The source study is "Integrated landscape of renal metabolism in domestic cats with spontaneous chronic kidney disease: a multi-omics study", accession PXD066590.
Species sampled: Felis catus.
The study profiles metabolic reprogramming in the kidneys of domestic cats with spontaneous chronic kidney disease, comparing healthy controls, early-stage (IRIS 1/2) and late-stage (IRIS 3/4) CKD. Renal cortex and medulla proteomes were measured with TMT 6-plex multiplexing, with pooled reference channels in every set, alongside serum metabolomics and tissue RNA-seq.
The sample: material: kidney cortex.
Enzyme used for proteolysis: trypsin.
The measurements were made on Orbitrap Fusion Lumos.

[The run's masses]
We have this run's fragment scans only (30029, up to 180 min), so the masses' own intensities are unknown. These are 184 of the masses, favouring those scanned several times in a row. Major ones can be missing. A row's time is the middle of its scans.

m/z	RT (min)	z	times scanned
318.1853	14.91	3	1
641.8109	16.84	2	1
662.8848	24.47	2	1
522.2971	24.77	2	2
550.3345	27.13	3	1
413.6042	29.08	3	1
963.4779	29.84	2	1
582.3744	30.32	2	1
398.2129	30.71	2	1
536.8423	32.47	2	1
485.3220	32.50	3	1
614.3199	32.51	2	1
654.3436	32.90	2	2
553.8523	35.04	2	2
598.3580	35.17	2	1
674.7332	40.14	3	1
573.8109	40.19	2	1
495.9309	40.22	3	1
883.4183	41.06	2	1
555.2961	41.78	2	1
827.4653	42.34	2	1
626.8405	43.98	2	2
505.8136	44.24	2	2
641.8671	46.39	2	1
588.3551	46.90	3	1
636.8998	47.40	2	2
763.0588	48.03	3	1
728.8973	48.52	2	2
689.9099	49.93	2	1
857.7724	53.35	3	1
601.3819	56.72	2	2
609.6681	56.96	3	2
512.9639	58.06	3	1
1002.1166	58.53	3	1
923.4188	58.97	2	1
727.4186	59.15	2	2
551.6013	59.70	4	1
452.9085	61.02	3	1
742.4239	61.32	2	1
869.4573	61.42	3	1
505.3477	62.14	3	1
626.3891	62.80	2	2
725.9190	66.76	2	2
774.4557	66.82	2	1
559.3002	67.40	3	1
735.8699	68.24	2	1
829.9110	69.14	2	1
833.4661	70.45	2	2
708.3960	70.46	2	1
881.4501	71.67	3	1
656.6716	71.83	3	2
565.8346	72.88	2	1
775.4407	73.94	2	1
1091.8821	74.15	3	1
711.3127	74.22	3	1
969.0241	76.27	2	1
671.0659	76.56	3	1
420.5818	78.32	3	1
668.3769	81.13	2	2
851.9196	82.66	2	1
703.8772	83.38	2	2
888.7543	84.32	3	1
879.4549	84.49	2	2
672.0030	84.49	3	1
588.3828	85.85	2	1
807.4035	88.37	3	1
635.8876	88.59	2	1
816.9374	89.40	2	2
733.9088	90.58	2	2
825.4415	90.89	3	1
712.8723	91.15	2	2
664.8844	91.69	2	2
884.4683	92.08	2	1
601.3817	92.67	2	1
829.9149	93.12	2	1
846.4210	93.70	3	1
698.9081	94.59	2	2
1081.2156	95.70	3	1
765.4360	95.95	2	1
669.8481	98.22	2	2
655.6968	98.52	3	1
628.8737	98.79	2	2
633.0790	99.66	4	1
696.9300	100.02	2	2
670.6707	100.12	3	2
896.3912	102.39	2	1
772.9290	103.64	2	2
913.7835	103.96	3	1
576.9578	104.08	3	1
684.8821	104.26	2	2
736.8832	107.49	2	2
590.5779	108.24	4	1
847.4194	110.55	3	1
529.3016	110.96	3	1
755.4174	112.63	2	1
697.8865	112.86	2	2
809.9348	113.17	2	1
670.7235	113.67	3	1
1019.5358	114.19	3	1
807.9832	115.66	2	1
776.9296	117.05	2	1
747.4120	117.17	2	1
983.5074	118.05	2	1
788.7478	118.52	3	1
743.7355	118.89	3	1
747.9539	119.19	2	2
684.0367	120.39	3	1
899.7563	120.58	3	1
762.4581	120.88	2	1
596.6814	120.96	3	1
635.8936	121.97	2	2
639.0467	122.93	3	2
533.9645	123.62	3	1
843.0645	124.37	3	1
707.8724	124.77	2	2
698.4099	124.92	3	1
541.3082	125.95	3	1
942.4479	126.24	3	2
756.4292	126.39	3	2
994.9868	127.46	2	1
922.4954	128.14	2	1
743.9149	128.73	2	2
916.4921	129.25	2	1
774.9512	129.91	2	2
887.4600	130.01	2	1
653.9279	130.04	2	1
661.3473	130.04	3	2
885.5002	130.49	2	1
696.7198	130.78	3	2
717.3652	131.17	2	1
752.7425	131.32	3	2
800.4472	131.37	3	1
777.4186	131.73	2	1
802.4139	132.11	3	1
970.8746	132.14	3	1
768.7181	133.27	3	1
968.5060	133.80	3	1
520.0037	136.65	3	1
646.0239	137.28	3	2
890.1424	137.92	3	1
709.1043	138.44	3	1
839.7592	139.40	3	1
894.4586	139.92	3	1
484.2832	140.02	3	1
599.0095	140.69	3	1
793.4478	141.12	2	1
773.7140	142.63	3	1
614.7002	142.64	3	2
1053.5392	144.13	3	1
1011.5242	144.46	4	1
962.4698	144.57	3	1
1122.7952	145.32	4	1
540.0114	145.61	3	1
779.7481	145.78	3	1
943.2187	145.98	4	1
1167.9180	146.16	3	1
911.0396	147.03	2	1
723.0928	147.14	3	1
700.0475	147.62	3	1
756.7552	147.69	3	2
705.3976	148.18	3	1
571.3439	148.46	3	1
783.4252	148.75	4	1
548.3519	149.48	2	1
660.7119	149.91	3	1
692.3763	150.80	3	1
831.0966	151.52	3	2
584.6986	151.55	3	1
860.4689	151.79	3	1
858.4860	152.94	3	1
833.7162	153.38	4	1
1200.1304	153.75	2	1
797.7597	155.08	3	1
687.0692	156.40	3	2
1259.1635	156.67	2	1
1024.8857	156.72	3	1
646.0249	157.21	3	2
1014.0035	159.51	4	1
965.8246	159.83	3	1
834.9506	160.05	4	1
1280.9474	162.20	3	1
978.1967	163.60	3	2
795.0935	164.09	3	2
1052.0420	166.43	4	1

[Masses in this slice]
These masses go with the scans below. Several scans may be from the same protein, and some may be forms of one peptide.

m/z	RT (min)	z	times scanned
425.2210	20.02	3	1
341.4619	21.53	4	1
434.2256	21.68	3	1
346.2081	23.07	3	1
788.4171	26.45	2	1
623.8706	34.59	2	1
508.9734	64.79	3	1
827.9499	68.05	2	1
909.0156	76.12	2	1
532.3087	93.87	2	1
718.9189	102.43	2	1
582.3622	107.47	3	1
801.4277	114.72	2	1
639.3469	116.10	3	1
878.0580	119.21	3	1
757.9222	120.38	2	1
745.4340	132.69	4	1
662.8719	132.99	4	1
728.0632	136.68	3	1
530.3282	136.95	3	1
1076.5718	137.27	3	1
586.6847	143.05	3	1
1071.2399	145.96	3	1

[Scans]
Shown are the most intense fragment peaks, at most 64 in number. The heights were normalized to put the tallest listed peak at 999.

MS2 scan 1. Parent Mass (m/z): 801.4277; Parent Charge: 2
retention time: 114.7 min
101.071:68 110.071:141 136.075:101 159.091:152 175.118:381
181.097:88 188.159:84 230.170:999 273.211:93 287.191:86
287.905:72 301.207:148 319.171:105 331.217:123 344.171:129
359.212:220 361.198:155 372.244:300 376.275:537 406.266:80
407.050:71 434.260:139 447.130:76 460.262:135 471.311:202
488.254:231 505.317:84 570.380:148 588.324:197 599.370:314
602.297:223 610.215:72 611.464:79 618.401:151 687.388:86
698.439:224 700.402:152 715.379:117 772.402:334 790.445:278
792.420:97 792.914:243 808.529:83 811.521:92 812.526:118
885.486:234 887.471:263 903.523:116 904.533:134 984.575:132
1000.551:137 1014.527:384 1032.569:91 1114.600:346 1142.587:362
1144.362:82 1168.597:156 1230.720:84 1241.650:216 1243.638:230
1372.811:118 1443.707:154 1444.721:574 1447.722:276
Marked peaks: {"230.17": "whole tag", "1014.53": "b7", "175.12": "y1", "1142.59": "b8", "1114.60": "y9", "772.40": "b5", "887.47": "y7", "792.91": "prec-NH3(2+)", "885.49": "b6", "488.25": "b2", "1243.64": "y10", "602.30": "b3", "359.21": "b1", "1241.65": "b9", "588.32": "y4", "361.20": "y2", "159.09": "imm. W", "1000.55": "y8", "460.26": "y3", "344.17": "y2-NH3", "331.22": "a1", "715.38": "b4", "792.42": "prec-H2O(2+)", "687.39": "a4", "101.07": "imm. Q"}
Best candidate: (tmt)-EENLGLEQVWR [99%]
Source protein: Lysosomal alpha-mannosidase (MAN2B1, O46432)
Further peaks fit a co-eluting peptide: (tmt)-AAVQVLGDIEK(tmt) [z=2] - b2 372.24, y1 376.28, b3 471.31, y2 505.32, b4 599.37, y3 618.40, b5 698.44, y5 790.45, b6 811.52

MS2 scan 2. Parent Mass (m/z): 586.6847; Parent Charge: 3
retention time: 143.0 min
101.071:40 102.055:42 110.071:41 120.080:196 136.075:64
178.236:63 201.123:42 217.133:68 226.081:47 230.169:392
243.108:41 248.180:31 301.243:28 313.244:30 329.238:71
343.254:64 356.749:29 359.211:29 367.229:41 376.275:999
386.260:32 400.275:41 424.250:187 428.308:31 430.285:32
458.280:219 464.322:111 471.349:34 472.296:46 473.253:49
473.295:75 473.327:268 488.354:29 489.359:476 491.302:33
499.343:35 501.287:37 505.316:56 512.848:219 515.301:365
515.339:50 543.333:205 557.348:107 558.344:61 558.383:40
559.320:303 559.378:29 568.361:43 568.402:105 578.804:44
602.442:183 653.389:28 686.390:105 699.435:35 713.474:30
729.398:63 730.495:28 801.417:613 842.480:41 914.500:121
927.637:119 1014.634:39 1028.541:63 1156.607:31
Marked peaks: {"376.28": "y1", "801.42": "b5", "489.36": "y2", "230.17": "whole tag", "458.28": "b2", "602.44": "y3", "914.50": "b6", "557.35": "b3", "686.39": "b4", "1028.54": "b7", "102.06": "imm. E", "243.11": "int(NQ)", "101.07": "imm. Q", "471.35": "y2-H2O", "430.29": "a2", "1156.61": "b8", "713.47": "y4-NH3", "359.21": "b1", "730.50": "y4"}
Best candidate: (tmt)-EVVEDINQLLK(tmt) [99%]
Source protein: BAG family molecular chaperone regulator 5 (BAG5, A0ABI7XE25)

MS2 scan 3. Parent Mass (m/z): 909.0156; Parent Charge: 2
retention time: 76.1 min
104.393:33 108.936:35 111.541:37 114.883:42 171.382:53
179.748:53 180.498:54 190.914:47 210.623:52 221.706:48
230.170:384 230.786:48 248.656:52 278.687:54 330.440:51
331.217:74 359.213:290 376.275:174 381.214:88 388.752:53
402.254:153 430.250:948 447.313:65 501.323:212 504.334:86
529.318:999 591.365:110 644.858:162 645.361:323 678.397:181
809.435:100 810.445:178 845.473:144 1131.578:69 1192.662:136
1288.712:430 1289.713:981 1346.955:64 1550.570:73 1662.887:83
Marked peaks: {"529.32": "b3", "430.25": "b2", "1288.71": "y10", "230.17": "whole tag", "359.21": "b1", "501.32": "a3", "678.40": "y4", "376.28": "y1", "644.86": "y10(2+)", "402.25": "a2", "591.37": "y3", "809.44": "y5", "381.21": "int(VPPS)", "504.33": "y2", "331.22": "a1"}
Best candidate: (tmt)-EAVPPSVVMSSQK(tmt) [99%]
Source protein: NADH dehydrogenase [ubiquinone] 1 alpha subcomplex subunit 7 (A0ABI8ASG2)

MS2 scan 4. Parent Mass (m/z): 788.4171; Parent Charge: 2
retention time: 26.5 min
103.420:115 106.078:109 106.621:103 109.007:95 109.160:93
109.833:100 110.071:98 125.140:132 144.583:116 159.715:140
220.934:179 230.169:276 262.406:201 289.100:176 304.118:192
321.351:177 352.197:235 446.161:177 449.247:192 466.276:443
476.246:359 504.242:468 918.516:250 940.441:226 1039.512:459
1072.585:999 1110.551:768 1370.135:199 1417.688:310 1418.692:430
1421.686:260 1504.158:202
Marked peaks: {"1072.59": "y12", "1110.55": "b11", "504.24": "b3", "1039.51": "b10", "466.28": "y4", "476.25": "a3", "230.17": "whole tag", "918.52": "y10", "352.20": "y3-NH3", "940.44": "b9", "449.25": "y4-NH3"}
Best candidate: (tmt)-GGC(cam)PGPGGAVAPPPR [90%]
Source protein: Phosphatidate cytidylyltransferase (CDS1, A0ABI7ZXT1)

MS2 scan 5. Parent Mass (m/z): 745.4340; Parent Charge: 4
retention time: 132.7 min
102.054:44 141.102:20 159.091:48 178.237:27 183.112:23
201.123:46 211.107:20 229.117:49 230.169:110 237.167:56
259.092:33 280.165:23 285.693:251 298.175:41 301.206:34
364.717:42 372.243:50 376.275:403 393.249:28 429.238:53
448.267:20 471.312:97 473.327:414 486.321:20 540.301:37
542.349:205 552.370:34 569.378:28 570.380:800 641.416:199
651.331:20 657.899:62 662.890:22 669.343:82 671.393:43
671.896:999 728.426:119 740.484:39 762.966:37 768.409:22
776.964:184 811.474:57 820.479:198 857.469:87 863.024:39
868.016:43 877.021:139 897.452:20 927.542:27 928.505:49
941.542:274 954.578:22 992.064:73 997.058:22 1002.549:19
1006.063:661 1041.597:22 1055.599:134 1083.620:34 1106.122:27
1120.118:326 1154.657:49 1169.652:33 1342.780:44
Marked peaks: {"671.90": "b9(2+)", "570.38": "y3", "1006.06": "b15(2+)", "473.33": "y2", "376.28": "y1", "1120.12": "b17(2+)", "941.54": "b14(2+)", "285.69": "y3(2+)", "542.35": "b4", "641.42": "y4", "820.48": "b12(2+)", "776.96": "b11(2+)", "877.02": "b13(2+)", "1055.60": "b16(2+)", "728.43": "b5", "230.17": "whole tag", "471.31": "b3", "857.47": "b6", "669.34": "int(PLSIEE)", "811.47": "b12-H2O(2+)", "237.17": "y2(2+)", "372.24": "b2", "229.12": "int(EV)", "928.51": "b7", "159.09": "imm. W", "201.12": "int(LS)", "102.05": "imm. E", "1342.78": "b9", "868.02": "b13-H2O(2+)", "298.18": "int(PLS)", "740.48": "y5", "540.30": "int(PLSIE)", "301.21": "b1", "552.37": "y3-H2O", "1169.65": "b18(2+)", "259.09": "int(EE)", "280.17": "int(PLS-H2O)", "183.11": "int(LS-H2O)", "997.06": "b15-H2O(2+)", "662.89": "b9-H2O(2+)", "486.32": "int(AGK(tmt))", "211.11": "int(EV-H2O)"}
Best candidate: (tmt)-AAVAWEAGK(tmt)PLSIEEVEVAPPK(tmt) [99%]
Source protein: S-(hydroxymethyl)glutathione dehydrogenase (ADH5, A0ABI7ZZ88)

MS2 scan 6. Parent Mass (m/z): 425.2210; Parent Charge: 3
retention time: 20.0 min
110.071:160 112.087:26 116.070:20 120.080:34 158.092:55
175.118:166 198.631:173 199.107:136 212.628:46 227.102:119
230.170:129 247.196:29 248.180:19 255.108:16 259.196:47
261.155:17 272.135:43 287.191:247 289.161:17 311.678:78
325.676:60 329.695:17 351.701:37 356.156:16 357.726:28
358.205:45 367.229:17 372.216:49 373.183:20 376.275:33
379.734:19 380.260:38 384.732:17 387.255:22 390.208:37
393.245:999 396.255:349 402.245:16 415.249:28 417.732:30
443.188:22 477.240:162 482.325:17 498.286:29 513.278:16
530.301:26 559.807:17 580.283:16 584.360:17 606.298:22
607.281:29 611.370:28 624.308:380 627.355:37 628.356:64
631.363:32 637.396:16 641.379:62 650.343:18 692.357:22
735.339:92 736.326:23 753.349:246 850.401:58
Marked peaks: {"624.31": "y5", "396.26": "a2", "287.19": "b1", "753.35": "y6", "175.12": "y1", "477.24": "y4", "110.07": "imm. H", "199.11": "int(PE-CO)", "230.17": "whole tag", "227.10": "int(PE)", "735.34": "y6-H2O", "325.68": "b4(2+)", "850.40": "y7", "158.09": "y1-NH3", "259.20": "a1", "212.63": "b2(2+)", "272.14": "y2-NH3", "390.21": "y3", "120.08": "imm. F", "607.28": "y5-NH3", "112.09": "imm. R-NH3", "736.33": "y6-NH3", "606.30": "y5-H2O", "373.18": "y3-NH3", "650.34": "b4", "261.16": "b3(2+)", "289.16": "y2"}
Best candidate: (tmt)-GHPEFSTNR [99%]
Source protein: Triosephosphate isomerase (USP5, A0ABI7XRR2)

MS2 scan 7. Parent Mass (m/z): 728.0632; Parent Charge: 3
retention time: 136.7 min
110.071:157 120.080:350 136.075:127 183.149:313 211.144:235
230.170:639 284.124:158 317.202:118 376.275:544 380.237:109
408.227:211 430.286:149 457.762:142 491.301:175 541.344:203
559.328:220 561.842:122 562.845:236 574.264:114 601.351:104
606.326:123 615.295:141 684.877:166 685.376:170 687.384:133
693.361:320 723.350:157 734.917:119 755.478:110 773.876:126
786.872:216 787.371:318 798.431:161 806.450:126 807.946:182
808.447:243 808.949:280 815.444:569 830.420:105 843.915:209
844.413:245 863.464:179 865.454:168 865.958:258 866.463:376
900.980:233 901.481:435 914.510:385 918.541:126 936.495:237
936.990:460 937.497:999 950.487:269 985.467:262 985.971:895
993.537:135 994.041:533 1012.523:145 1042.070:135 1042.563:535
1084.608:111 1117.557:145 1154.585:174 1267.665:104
Marked peaks: {"230.17": "whole tag", "815.44": "b5", "376.28": "y1", "914.51": "b6", "120.08": "imm. F", "693.36": "y4", "950.49": "y7", "559.33": "b3", "863.46": "y6", "491.30": "y2", "1154.59": "y9", "430.29": "b2", "687.38": "b4", "806.45": "y5", "606.33": "y3", "317.20": "b1", "1084.61": "b8", "1267.67": "y10"}
Best candidate: (tmt)-SIEQQVIGFSGLSDDK(tmt) as its M+1 isotope [99%]
Source protein: BAG family molecular chaperone regulator 5 (BAG5, A0ABI7XE25)

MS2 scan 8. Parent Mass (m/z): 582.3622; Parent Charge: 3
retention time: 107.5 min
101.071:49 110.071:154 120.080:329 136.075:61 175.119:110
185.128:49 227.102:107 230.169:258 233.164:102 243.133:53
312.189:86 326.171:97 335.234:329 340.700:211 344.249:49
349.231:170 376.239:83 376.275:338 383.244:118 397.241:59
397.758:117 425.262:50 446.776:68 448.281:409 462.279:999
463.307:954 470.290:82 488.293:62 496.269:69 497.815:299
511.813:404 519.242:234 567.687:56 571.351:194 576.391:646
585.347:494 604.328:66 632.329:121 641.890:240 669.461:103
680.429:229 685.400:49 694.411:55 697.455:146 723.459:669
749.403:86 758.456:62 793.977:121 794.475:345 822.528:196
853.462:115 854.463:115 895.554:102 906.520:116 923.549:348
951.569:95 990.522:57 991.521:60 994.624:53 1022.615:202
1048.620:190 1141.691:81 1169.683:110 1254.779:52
Marked peaks: {"462.28": "b6(2+)", "463.31": "y2", "723.46": "y4", "576.39": "y3", "585.35": "b8(2+)", "511.81": "b7(2+)", "923.55": "b6", "376.28": "y1", "120.08": "imm. F", "230.17": "whole tag", "641.89": "b9(2+)", "680.43": "b4-NH3", "1022.62": "b7", "822.53": "y5", "1048.62": "y7", "349.23": "b4(2+)", "697.46": "b4", "397.76": "b5(2+)", "906.52": "b6-NH3", "1169.68": "b8", "227.10": "int(PE)", "669.46": "a4", "895.55": "a6", "326.17": "int(PEV)", "951.57": "y6", "312.19": "int(TPL)", "470.29": "b2-NH3", "1141.69": "a8", "994.62": "a7", "685.40": "b10(2+)"}
Best candidate: (tmt)-RTPLPEVFLSK(tmt) [99%]
Source protein: Vitamin D-binding protein (GC, A0ABI7XRM3)

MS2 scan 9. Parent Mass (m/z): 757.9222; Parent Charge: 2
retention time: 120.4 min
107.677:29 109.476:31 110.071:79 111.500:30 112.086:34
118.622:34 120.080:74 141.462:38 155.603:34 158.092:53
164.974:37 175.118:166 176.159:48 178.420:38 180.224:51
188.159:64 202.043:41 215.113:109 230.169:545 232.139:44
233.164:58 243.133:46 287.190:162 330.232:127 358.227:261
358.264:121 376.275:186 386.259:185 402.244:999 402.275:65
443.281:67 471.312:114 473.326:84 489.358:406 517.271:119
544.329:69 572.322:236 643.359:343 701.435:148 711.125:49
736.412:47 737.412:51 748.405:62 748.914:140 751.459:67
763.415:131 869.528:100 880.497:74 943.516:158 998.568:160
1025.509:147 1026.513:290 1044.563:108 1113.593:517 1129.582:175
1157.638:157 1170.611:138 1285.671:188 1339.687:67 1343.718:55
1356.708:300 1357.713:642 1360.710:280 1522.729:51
Marked peaks: {"402.24": "y4", "230.17": "whole tag", "1113.59": "b9", "643.36": "b5", "572.32": "b4", "386.26": "b2", "1129.58": "y11", "175.12": "y1", "287.19": "b1", "998.57": "b8", "943.52": "y9", "748.91": "prec-H2O(2+)", "1170.61": "b10", "358.26": "a2", "517.27": "y5", "215.11": "y2-NH3", "869.53": "b7", "544.33": "a4", "443.28": "b3", "158.09": "y1-NH3", "243.13": "int(LE)", "232.14": "y2", "112.09": "imm. R-NH3"}
Best candidate: (tmt)-GVGEALLEDGLGR [99%]
Source protein: Lysosomal alpha-mannosidase (MAN2B1, O46432)

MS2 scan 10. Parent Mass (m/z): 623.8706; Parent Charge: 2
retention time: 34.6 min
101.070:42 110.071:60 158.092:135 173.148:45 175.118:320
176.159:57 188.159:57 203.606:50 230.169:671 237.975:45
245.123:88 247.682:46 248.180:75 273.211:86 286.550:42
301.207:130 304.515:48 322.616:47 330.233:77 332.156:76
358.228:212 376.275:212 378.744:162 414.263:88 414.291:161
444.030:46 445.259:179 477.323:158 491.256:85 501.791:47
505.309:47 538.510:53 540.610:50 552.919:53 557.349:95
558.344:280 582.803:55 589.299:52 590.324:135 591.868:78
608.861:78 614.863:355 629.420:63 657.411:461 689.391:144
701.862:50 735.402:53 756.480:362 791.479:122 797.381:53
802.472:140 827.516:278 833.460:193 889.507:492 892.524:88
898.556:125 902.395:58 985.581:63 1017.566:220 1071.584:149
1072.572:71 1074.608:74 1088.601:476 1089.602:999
Marked peaks: {"230.17": "whole tag", "889.51": "y9", "657.41": "b4", "756.48": "b5", "614.86": "prec-H2O(2+)", "175.12": "y1", "558.34": "b3", "827.52": "b6", "358.23": "b1", "445.26": "b2", "689.39": "y7", "802.47": "y8", "158.09": "y1-NH3", "590.32": "y6", "898.56": "b7", "245.12": "y2-NH3", "491.26": "y5", "330.23": "a1", "332.16": "y3-NH3", "985.58": "b8", "629.42": "a4", "101.07": "imm. Q"}
Best candidate: (tmt)-QSLVVAASSR [99%]
Source protein: FERM, ARHGEF and pleckstrin domain-containing protein 1 (FARP1, A0ABI7YJ78)

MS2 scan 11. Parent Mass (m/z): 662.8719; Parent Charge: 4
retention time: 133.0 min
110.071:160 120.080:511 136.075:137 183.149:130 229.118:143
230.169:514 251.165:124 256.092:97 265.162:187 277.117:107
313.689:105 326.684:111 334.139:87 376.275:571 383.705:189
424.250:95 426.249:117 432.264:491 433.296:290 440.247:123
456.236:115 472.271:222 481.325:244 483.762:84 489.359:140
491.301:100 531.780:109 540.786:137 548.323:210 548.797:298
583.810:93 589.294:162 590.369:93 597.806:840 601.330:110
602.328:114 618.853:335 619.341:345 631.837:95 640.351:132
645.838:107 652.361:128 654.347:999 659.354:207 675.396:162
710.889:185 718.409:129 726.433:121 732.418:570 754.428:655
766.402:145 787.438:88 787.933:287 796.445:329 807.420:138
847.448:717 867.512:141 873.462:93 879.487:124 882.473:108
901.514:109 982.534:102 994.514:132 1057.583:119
Marked peaks: {"847.45": "b5", "376.28": "y1", "732.42": "b4", "230.17": "whole tag", "120.08": "imm. F", "619.34": "b3", "618.85": "y6(2+)", "796.45": "y9(2+)", "787.93": "y9-NH3(2+)", "481.33": "y4(2+)", "472.27": "b2", "675.40": "y7(2+)", "489.36": "y2", "1057.58": "b7", "601.33": "b3-H2O", "901.51": "y11(2+)", "787.44": "y9-H2O(2+)"}
Best candidate: (tmt)-QNFIDPLQNLC(cam)DK(tmt)DLK(tmt) [99%]
Source protein: Endophilin-A2 (SH3GL1, A0ABI8AR65)

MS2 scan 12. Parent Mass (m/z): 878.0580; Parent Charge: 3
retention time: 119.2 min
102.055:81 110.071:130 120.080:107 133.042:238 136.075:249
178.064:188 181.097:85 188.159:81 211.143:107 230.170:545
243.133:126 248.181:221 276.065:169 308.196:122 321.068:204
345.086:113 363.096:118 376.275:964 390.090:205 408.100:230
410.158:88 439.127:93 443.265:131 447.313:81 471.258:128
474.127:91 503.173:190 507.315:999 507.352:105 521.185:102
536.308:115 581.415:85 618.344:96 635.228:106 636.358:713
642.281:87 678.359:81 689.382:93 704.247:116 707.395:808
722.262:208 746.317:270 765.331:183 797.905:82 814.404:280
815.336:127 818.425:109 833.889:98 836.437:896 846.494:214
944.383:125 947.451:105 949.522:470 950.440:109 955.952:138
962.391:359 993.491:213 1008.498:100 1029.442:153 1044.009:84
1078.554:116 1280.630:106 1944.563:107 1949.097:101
Marked peaks: {"507.32": "y2", "376.28": "y1", "836.44": "y5", "707.40": "y4", "636.36": "y3", "230.17": "whole tag", "949.52": "y6", "746.32": "int(PPLYC(cam)D)", "136.08": "imm. Y", "133.04": "a1", "408.10": "b3", "722.26": "b6", "390.09": "b3-H2O", "321.07": "b2", "503.17": "b4-H2O", "276.07": "int(C(cam)D)", "1029.44": "b9", "955.95": "y14(2+)", "471.26": "int(PPLY)", "243.13": "int(EI)", "308.20": "int(PPL)", "363.10": "int(C(cam)DS)", "1078.55": "y7", "704.25": "b6-H2O", "345.09": "int(C(cam)DS-H2O)", "818.43": "y5-H2O", "211.14": "int(PL)", "635.23": "b5", "1280.63": "y9", "947.45": "y14-NH3(2+)", "521.19": "b4", "618.34": "y3-H2O", "689.38": "y4-H2O", "439.13": "int(YC(cam)D)", "102.06": "imm. E"}
Best candidate: C(cam)C(cam)SINSPPLYC(cam)DSEIEAEMK(tmt) [99%]
Source protein: Vitamin D-binding protein (GC, A0ABI7XRM3)

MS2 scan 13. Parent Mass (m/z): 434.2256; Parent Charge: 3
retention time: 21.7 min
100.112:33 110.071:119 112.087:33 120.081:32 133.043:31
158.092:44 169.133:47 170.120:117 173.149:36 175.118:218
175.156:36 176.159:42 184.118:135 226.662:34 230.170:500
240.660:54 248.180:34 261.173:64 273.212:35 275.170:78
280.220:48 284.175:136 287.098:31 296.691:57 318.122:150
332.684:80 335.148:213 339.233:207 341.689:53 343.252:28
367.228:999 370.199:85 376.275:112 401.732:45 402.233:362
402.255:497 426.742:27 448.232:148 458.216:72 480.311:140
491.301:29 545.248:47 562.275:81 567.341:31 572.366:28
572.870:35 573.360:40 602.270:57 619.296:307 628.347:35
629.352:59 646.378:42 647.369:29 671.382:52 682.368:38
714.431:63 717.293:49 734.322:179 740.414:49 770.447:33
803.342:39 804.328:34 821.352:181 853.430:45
Marked peaks: {"367.23": "b1", "230.17": "whole tag", "619.30": "y5", "175.12": "y1", "335.15": "y2", "339.23": "a1", "821.35": "y7", "734.32": "y6", "318.12": "y2-NH3", "448.23": "y3", "480.31": "b2", "284.18": "b3(2+)", "184.12": "b1(2+)", "110.07": "imm. H", "370.20": "b5(2+)", "562.28": "y4", "332.68": "b4-H2O(2+)", "275.17": "b3-H2O(2+)", "602.27": "y5-NH3", "240.66": "b2(2+)", "341.69": "b4(2+)", "717.29": "y6-NH3", "545.25": "y4-NH3", "853.43": "b6", "158.09": "y1-NH3", "803.34": "y7-H2O", "682.37": "b4", "804.33": "y7-NH3", "112.09": "imm. R-NH3", "567.34": "b3", "287.10": "int(DGN)", "133.04": "imm. C(cam)"}
Best candidate: (tmt)-HLSDGNIC(cam)R [99%]
Source protein: AB hydrolase-1 domain-containing protein (BPHL, A0ABI7ZMW6)

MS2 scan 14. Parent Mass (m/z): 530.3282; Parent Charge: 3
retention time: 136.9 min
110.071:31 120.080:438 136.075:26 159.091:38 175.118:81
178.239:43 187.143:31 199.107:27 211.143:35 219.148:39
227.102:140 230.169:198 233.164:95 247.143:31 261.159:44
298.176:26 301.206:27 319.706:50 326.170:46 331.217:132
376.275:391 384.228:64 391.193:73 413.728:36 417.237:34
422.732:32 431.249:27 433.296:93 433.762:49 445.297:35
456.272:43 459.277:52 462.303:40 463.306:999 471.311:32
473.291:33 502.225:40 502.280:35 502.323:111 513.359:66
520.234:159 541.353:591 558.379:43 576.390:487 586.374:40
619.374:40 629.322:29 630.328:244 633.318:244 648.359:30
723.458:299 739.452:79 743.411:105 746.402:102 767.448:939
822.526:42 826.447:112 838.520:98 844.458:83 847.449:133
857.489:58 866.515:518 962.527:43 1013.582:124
Relative to scan 8, this peptide measures about 156.10 Da lighter. Recurring here: scan 8's y1, y2, y3, y4 and y5. Moved by the same mass: scan 8's b4 to 541.35 (b3 here), b6 to 767.45 (b5 here), b7 to 866.52 (b6 here), b8 to 1013.58 (b7 here).
Marked peaks: {"463.31": "y2", "767.45": "b5", "541.35": "b3", "866.52": "b6", "576.39": "y3", "120.08": "imm. F", "376.28": "y1", "723.46": "y4", "230.17": "whole tag", "227.10": "int(PE)", "331.22": "b1", "1013.58": "b7", "838.52": "a6", "233.16": "int(FL-CO)", "739.45": "a5", "513.36": "a3", "326.17": "int(PEV)", "261.16": "int(FL)", "558.38": "y3-H2O", "822.53": "y5", "219.15": "int(VF-CO)", "211.14": "int(PL)", "445.30": "y2-H2O", "247.14": "int(VF)", "199.11": "int(PE-CO)"}
Best candidate: (tmt)-TPLPEVFLSK(tmt) [99%]
Source protein: Vitamin D-binding protein (GC, A0ABI7XRM3)

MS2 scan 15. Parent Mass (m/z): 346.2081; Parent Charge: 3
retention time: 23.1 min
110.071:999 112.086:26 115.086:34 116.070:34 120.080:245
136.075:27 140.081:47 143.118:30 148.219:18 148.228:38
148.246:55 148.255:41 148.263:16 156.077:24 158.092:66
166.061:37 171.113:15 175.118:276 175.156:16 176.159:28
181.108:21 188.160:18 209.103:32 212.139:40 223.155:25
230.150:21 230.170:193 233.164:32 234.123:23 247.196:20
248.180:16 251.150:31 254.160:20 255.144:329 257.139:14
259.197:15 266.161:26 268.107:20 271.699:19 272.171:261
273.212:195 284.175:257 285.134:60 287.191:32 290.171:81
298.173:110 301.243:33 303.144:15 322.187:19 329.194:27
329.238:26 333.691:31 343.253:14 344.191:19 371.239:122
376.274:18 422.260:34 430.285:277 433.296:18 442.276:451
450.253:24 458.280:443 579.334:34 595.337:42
Marked peaks: {"110.07": "imm. H", "442.28": "y4", "458.28": "b2", "255.14": "y2-NH3", "430.29": "a2", "175.12": "y1", "272.17": "y2", "230.17": "whole tag", "371.24": "y3", "298.17": "b3(2+)", "290.17": "y5(2+)", "158.09": "y1-NH3", "595.34": "b3", "579.33": "y5", "301.24": "a1", "209.10": "int(HA)", "333.69": "b4(2+)", "143.12": "int(AV-CO)", "112.09": "imm. R-NH3", "329.24": "b1", "181.11": "int(HA-CO)", "254.16": "y2-H2O", "171.11": "int(AV)"}
Best candidate: (tmt)-VEHAVPR [50%] or something else [50%]

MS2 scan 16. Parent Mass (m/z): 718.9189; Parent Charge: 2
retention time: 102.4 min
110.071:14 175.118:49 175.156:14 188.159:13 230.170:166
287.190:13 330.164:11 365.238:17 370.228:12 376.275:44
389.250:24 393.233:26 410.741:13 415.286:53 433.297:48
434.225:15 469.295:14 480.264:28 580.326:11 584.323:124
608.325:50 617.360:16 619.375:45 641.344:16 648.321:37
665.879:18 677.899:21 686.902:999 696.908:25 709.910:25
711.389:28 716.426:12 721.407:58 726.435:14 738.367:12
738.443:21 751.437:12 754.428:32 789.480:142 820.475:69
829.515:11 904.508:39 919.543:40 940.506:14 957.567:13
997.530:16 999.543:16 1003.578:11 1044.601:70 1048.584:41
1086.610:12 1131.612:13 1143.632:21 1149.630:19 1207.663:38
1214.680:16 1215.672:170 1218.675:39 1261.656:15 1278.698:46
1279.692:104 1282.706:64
Marked peaks: {"230.17": "whole tag", "1044.60": "y9", "820.48": "b5", "721.41": "b4", "608.33": "b3", "175.12": "y1", "1048.58": "b7", "919.54": "b6", "480.26": "b2", "393.23": "b1", "709.91": "prec-H2O(2+)", "389.25": "y3", "1149.63": "b8", "365.24": "a1", "617.36": "y5", "1131.61": "b8-H2O", "957.57": "y8", "716.43": "y6", "580.33": "a3", "829.52": "y7"}
Best candidate: (tmt)-YSQLVVETIR [99%]
Source protein: H15 domain-containing protein (H1-10, A0ABI7WWL9)

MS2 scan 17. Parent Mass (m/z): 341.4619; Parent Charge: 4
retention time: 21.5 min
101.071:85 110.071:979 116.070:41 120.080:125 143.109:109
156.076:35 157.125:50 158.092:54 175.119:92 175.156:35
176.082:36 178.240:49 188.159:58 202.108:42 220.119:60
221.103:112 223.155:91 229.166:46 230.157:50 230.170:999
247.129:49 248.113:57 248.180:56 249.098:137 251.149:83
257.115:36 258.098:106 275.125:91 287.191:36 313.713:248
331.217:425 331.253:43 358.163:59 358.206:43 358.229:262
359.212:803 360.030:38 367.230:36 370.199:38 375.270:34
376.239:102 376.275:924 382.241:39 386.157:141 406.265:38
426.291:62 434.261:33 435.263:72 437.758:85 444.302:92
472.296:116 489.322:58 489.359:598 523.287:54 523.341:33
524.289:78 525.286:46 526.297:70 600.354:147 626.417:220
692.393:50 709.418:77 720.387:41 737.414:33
Marked peaks: {"230.17": "whole tag", "110.07": "imm. H", "376.28": "y1", "359.21": "b1", "489.36": "y2", "331.22": "a1", "313.71": "y3(2+)", "626.42": "y3", "600.35": "b3", "472.30": "b2", "444.30": "a2", "223.16": "int(HL-CO)", "275.13": "int(HH)", "101.07": "imm. Q", "437.76": "y5-NH3(2+)", "251.15": "int(HL)", "709.42": "a4", "247.13": "int(HH-CO)", "720.39": "b4-NH3", "382.24": "y4(2+)", "737.41": "b4"}
Best candidate: (tmt)-EIQHHLK(tmt) [98%]
Source protein: Endophilin-A2 (SH3GL1, A0ABI8AR65)

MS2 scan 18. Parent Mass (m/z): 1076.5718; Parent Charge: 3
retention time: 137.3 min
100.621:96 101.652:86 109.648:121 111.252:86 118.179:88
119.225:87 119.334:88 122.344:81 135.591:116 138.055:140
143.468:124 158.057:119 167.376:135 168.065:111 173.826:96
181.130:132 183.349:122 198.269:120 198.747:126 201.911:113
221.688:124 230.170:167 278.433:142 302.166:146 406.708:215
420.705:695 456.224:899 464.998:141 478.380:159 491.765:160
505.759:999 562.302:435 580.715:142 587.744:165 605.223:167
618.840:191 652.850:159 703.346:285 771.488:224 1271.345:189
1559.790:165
Marked peaks: {"505.76": "b8(2+)", "456.22": "b7(2+)", "420.71": "b6(2+)", "562.30": "b9(2+)", "703.35": "b5", "771.49": "y5", "618.84": "b10(2+)", "230.17": "whole tag"}
Best candidate: (tmt)-TGEGEHAVLLLPGM(ox)LGSGETDFGPQIK(tmt) [90%]
Source protein: AB hydrolase-1 domain-containing protein (BPHL, A0ABI7ZMW6)

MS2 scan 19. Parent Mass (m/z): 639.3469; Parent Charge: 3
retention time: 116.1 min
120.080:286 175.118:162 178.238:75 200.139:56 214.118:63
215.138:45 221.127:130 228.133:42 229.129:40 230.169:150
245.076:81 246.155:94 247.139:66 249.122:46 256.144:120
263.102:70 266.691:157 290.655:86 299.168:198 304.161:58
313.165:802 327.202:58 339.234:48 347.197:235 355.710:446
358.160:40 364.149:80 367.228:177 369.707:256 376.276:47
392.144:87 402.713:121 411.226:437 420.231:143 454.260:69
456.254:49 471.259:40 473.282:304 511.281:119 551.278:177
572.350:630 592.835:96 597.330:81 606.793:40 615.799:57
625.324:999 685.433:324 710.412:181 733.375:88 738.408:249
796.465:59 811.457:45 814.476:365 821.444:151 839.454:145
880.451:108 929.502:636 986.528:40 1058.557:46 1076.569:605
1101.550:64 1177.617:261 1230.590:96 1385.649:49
Marked peaks: no assignments
Best candidate: not identified

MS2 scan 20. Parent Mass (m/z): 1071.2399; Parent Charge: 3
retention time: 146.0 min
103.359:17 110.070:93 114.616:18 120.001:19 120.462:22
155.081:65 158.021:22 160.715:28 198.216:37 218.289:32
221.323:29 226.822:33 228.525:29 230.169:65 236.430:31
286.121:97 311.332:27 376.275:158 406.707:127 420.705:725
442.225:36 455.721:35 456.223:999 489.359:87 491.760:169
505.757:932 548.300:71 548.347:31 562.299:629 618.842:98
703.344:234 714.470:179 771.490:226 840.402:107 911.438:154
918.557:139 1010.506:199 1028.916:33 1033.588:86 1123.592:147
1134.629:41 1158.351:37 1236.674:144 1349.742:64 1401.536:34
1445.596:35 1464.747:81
Relative to scan 18, the neutral mass is about 16.00 Da lighter. The peaks in common include scan 18's b5, b6(2+), b7(2+), b8(2+), b9(2+), b10(2+) and y5.
Marked peaks: {"456.22": "b7(2+)", "505.76": "b8(2+)", "420.71": "b6(2+)", "562.30": "b9(2+)", "703.34": "b5", "771.49": "y5", "1010.51": "b8", "714.47": "y4", "376.28": "y1", "911.44": "b7", "1123.59": "b9", "1236.67": "b10", "918.56": "y6", "840.40": "b6", "618.84": "b10(2+)", "286.12": "int(PGM)", "110.07": "imm. H", "489.36": "y2", "1033.59": "y7", "1464.75": "y12", "230.17": "whole tag", "155.08": "int(PG)", "1134.63": "y8"}
Best candidate: (tmt)-TGEGEHAVLLLPGMLGSGETDFGPQIK(tmt) [99%]
Source protein: AB hydrolase-1 domain-containing protein (BPHL, A0ABI7ZMW6)

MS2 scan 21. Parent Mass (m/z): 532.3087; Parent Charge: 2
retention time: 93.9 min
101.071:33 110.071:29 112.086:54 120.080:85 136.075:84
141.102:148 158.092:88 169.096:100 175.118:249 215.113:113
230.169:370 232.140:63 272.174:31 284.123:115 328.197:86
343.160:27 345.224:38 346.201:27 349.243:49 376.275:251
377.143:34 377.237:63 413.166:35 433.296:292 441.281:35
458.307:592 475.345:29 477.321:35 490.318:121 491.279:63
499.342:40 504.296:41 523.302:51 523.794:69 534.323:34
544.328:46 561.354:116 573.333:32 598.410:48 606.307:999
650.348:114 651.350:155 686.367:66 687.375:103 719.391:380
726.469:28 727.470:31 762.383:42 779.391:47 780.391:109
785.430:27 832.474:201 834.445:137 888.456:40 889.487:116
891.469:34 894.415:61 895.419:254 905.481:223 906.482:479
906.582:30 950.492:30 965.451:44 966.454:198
Marked peaks: {"606.31": "b3", "458.31": "y4", "719.39": "b4", "230.17": "whole tag", "175.12": "y1", "832.47": "b5", "889.49": "b6", "215.11": "y2-NH3", "158.09": "y1-NH3", "328.20": "y3-NH3", "120.08": "imm. F", "523.79": "prec-NH3(2+)", "232.14": "y2", "112.09": "imm. R-NH3", "523.30": "prec-H2O(2+)", "345.22": "y3", "441.28": "y4-NH3"}
Best candidate: (tmt)-DNFLIGR [35%] or (tmt)-DNFLGIR [5%] or something else [60%]
Two adjacent residues could be the other way round.

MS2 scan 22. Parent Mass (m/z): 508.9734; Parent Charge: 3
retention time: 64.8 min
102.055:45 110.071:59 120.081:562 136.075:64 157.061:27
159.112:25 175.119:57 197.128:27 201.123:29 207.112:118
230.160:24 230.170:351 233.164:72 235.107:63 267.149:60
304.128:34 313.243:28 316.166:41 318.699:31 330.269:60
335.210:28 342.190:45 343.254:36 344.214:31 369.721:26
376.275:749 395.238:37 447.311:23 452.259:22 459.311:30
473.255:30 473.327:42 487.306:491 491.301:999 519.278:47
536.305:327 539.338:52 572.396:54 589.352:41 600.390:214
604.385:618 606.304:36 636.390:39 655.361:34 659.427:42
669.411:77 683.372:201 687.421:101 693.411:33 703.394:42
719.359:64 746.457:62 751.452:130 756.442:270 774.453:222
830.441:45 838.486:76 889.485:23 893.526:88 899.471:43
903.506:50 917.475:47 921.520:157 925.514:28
Marked peaks: {"491.30": "y2", "376.28": "y1", "604.39": "y3", "120.08": "imm. F", "487.31": "b2", "230.17": "whole tag", "756.44": "b5-H2O", "774.45": "b5", "600.39": "b3", "921.52": "b6", "751.45": "y4", "207.11": "int(SF-CO)", "687.42": "b4", "893.53": "a6", "669.41": "b4-H2O", "838.49": "y5", "235.11": "int(SF)", "746.46": "a5", "330.27": "a1", "572.40": "a3", "903.51": "b6-H2O", "102.06": "imm. E", "659.43": "a4", "344.21": "b4(2+)", "459.31": "a2", "201.12": "int(LS)", "925.51": "y6", "335.21": "b4-H2O(2+)", "452.26": "b6-H2O(2+)"}
Best candidate: K(tmt)ELSSFIDK(tmt) [90%]
Source protein: Vitamin D-binding protein (GC, A0ABI7XRM3)

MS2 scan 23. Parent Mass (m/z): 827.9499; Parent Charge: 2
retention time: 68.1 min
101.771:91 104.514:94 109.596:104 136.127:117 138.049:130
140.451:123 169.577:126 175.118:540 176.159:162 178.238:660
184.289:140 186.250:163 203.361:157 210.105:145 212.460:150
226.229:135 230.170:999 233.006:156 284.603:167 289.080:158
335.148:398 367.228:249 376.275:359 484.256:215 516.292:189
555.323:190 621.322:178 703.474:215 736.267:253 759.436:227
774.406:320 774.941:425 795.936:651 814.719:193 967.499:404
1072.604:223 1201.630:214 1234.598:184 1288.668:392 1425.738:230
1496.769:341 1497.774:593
Marked peaks: {"230.17": "whole tag", "175.12": "y1", "967.50": "b7", "1288.67": "y12", "367.23": "b1", "759.44": "y7", "1072.60": "y10", "484.26": "b7(2+)", "1201.63": "y11"}
Best candidate: (tmt)-HSEALEALETGIR [99%]
Source protein: FERM, ARHGEF and pleckstrin domain-containing protein 1 (FARP1, A0ABI7YJ78)

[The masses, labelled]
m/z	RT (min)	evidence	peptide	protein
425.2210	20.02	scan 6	(tmt)-GHPEFSTNR	USP5
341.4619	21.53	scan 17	(tmt)-EIQHHLK(tmt)	SH3GL1
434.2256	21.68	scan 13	(tmt)-HLSDGNIC(cam)R	BPHL
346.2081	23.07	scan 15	(tmt)-VEHAVPR (uncertain)	-
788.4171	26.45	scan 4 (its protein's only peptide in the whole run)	(tmt)-GGC(cam)PGPGGAVAPPPR	CDS1 (rests on one peptide)
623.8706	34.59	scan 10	(tmt)-QSLVVAASSR	FARP1
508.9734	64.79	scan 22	K(tmt)ELSSFIDK(tmt)	Vitamin D-binding protein (A0ABI7XRM3)
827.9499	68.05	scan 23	(tmt)-HSEALEALETGIR	FARP1
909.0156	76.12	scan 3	(tmt)-EAVPPSVVMSSQK(tmt)	NADH dehydrogenase [ubiquinone] 1 alpha subcomplex subunit 7 (A0ABI8ASG2)
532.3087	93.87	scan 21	(tmt)-DNFLIGR (only a guess)	-
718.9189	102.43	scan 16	(tmt)-YSQLVVETIR	H1-10
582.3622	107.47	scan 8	(tmt)-RTPLPEVFLSK(tmt)	Vitamin D-binding protein (A0ABI7XRM3)
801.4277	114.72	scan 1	(tmt)-EENLGLEQVWR	MAN2B1
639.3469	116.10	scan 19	unlabelled	-
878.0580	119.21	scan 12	C(cam)C(cam)SINSPPLYC(cam)DSEIEAEMK(tmt)	Vitamin D-binding protein (A0ABI7XRM3)
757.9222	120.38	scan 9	(tmt)-GVGEALLEDGLGR	MAN2B1
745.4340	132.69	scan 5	(tmt)-AAVAWEAGK(tmt)PLSIEEVEVAPPK(tmt)	ADH5
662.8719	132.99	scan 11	(tmt)-QNFIDPLQNLC(cam)DK(tmt)DLK(tmt)	SH3GL1
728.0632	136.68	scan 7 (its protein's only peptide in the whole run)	(tmt)-SIEQQVIGFSGLSDDK(tmt) as its M+1 isotope	BAG5 (rests on one peptide)
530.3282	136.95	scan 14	(tmt)-TPLPEVFLSK(tmt)	Vitamin D-binding protein (A0ABI7XRM3)
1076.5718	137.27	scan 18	(tmt)-TGEGEHAVLLLPGM(ox)LGSGETDFGPQIK(tmt)	BPHL
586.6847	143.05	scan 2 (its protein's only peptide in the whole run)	(tmt)-EVVEDINQLLK(tmt)	BAG5 (rests on one peptide)
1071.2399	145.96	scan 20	(tmt)-TGEGEHAVLLLPGMLGSGETDFGPQIK(tmt)	BPHL

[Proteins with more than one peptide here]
- Scans 1 and 9: 2 peptides of Lysosomal alpha-mannosidase (MAN2B1, O46432). These scans cover residues 231-241 and 822-834 of its 1007 residues.
- Scans 2 and 7: 2 peptides of BAG family molecular chaperone regulator 5 (BAG5, A0ABI7XE25). These scans cover residues 59-74 and 281-291 of its 484 residues.
- Scans 8, 12, 14 and 22: 4 peptides of Vitamin D-binding protein (GC, A0ABI7XRM3). These scans cover residues 353-363, 394-402 and 452-471 of its 474 residues.
- Scans 10 and 23: 2 peptides of FERM, ARHGEF and pleckstrin domain-containing protein 1 (FARP1, A0ABI7YJ78). These scans cover residues 642-654 and 830-839 of its 1056 residues.
- Scans 11 and 17: 2 peptides of Endophilin-A2 (SH3GL1, A0ABI8AR65). These scans cover residues 137-159 of its 372 residues.
- Scans 13, 18 and 20: 2 peptides of AB hydrolase-1 domain-containing protein (BPHL, A0ABI7ZMW6). These scans cover residues 56-82 and 218-226 of its 291 residues.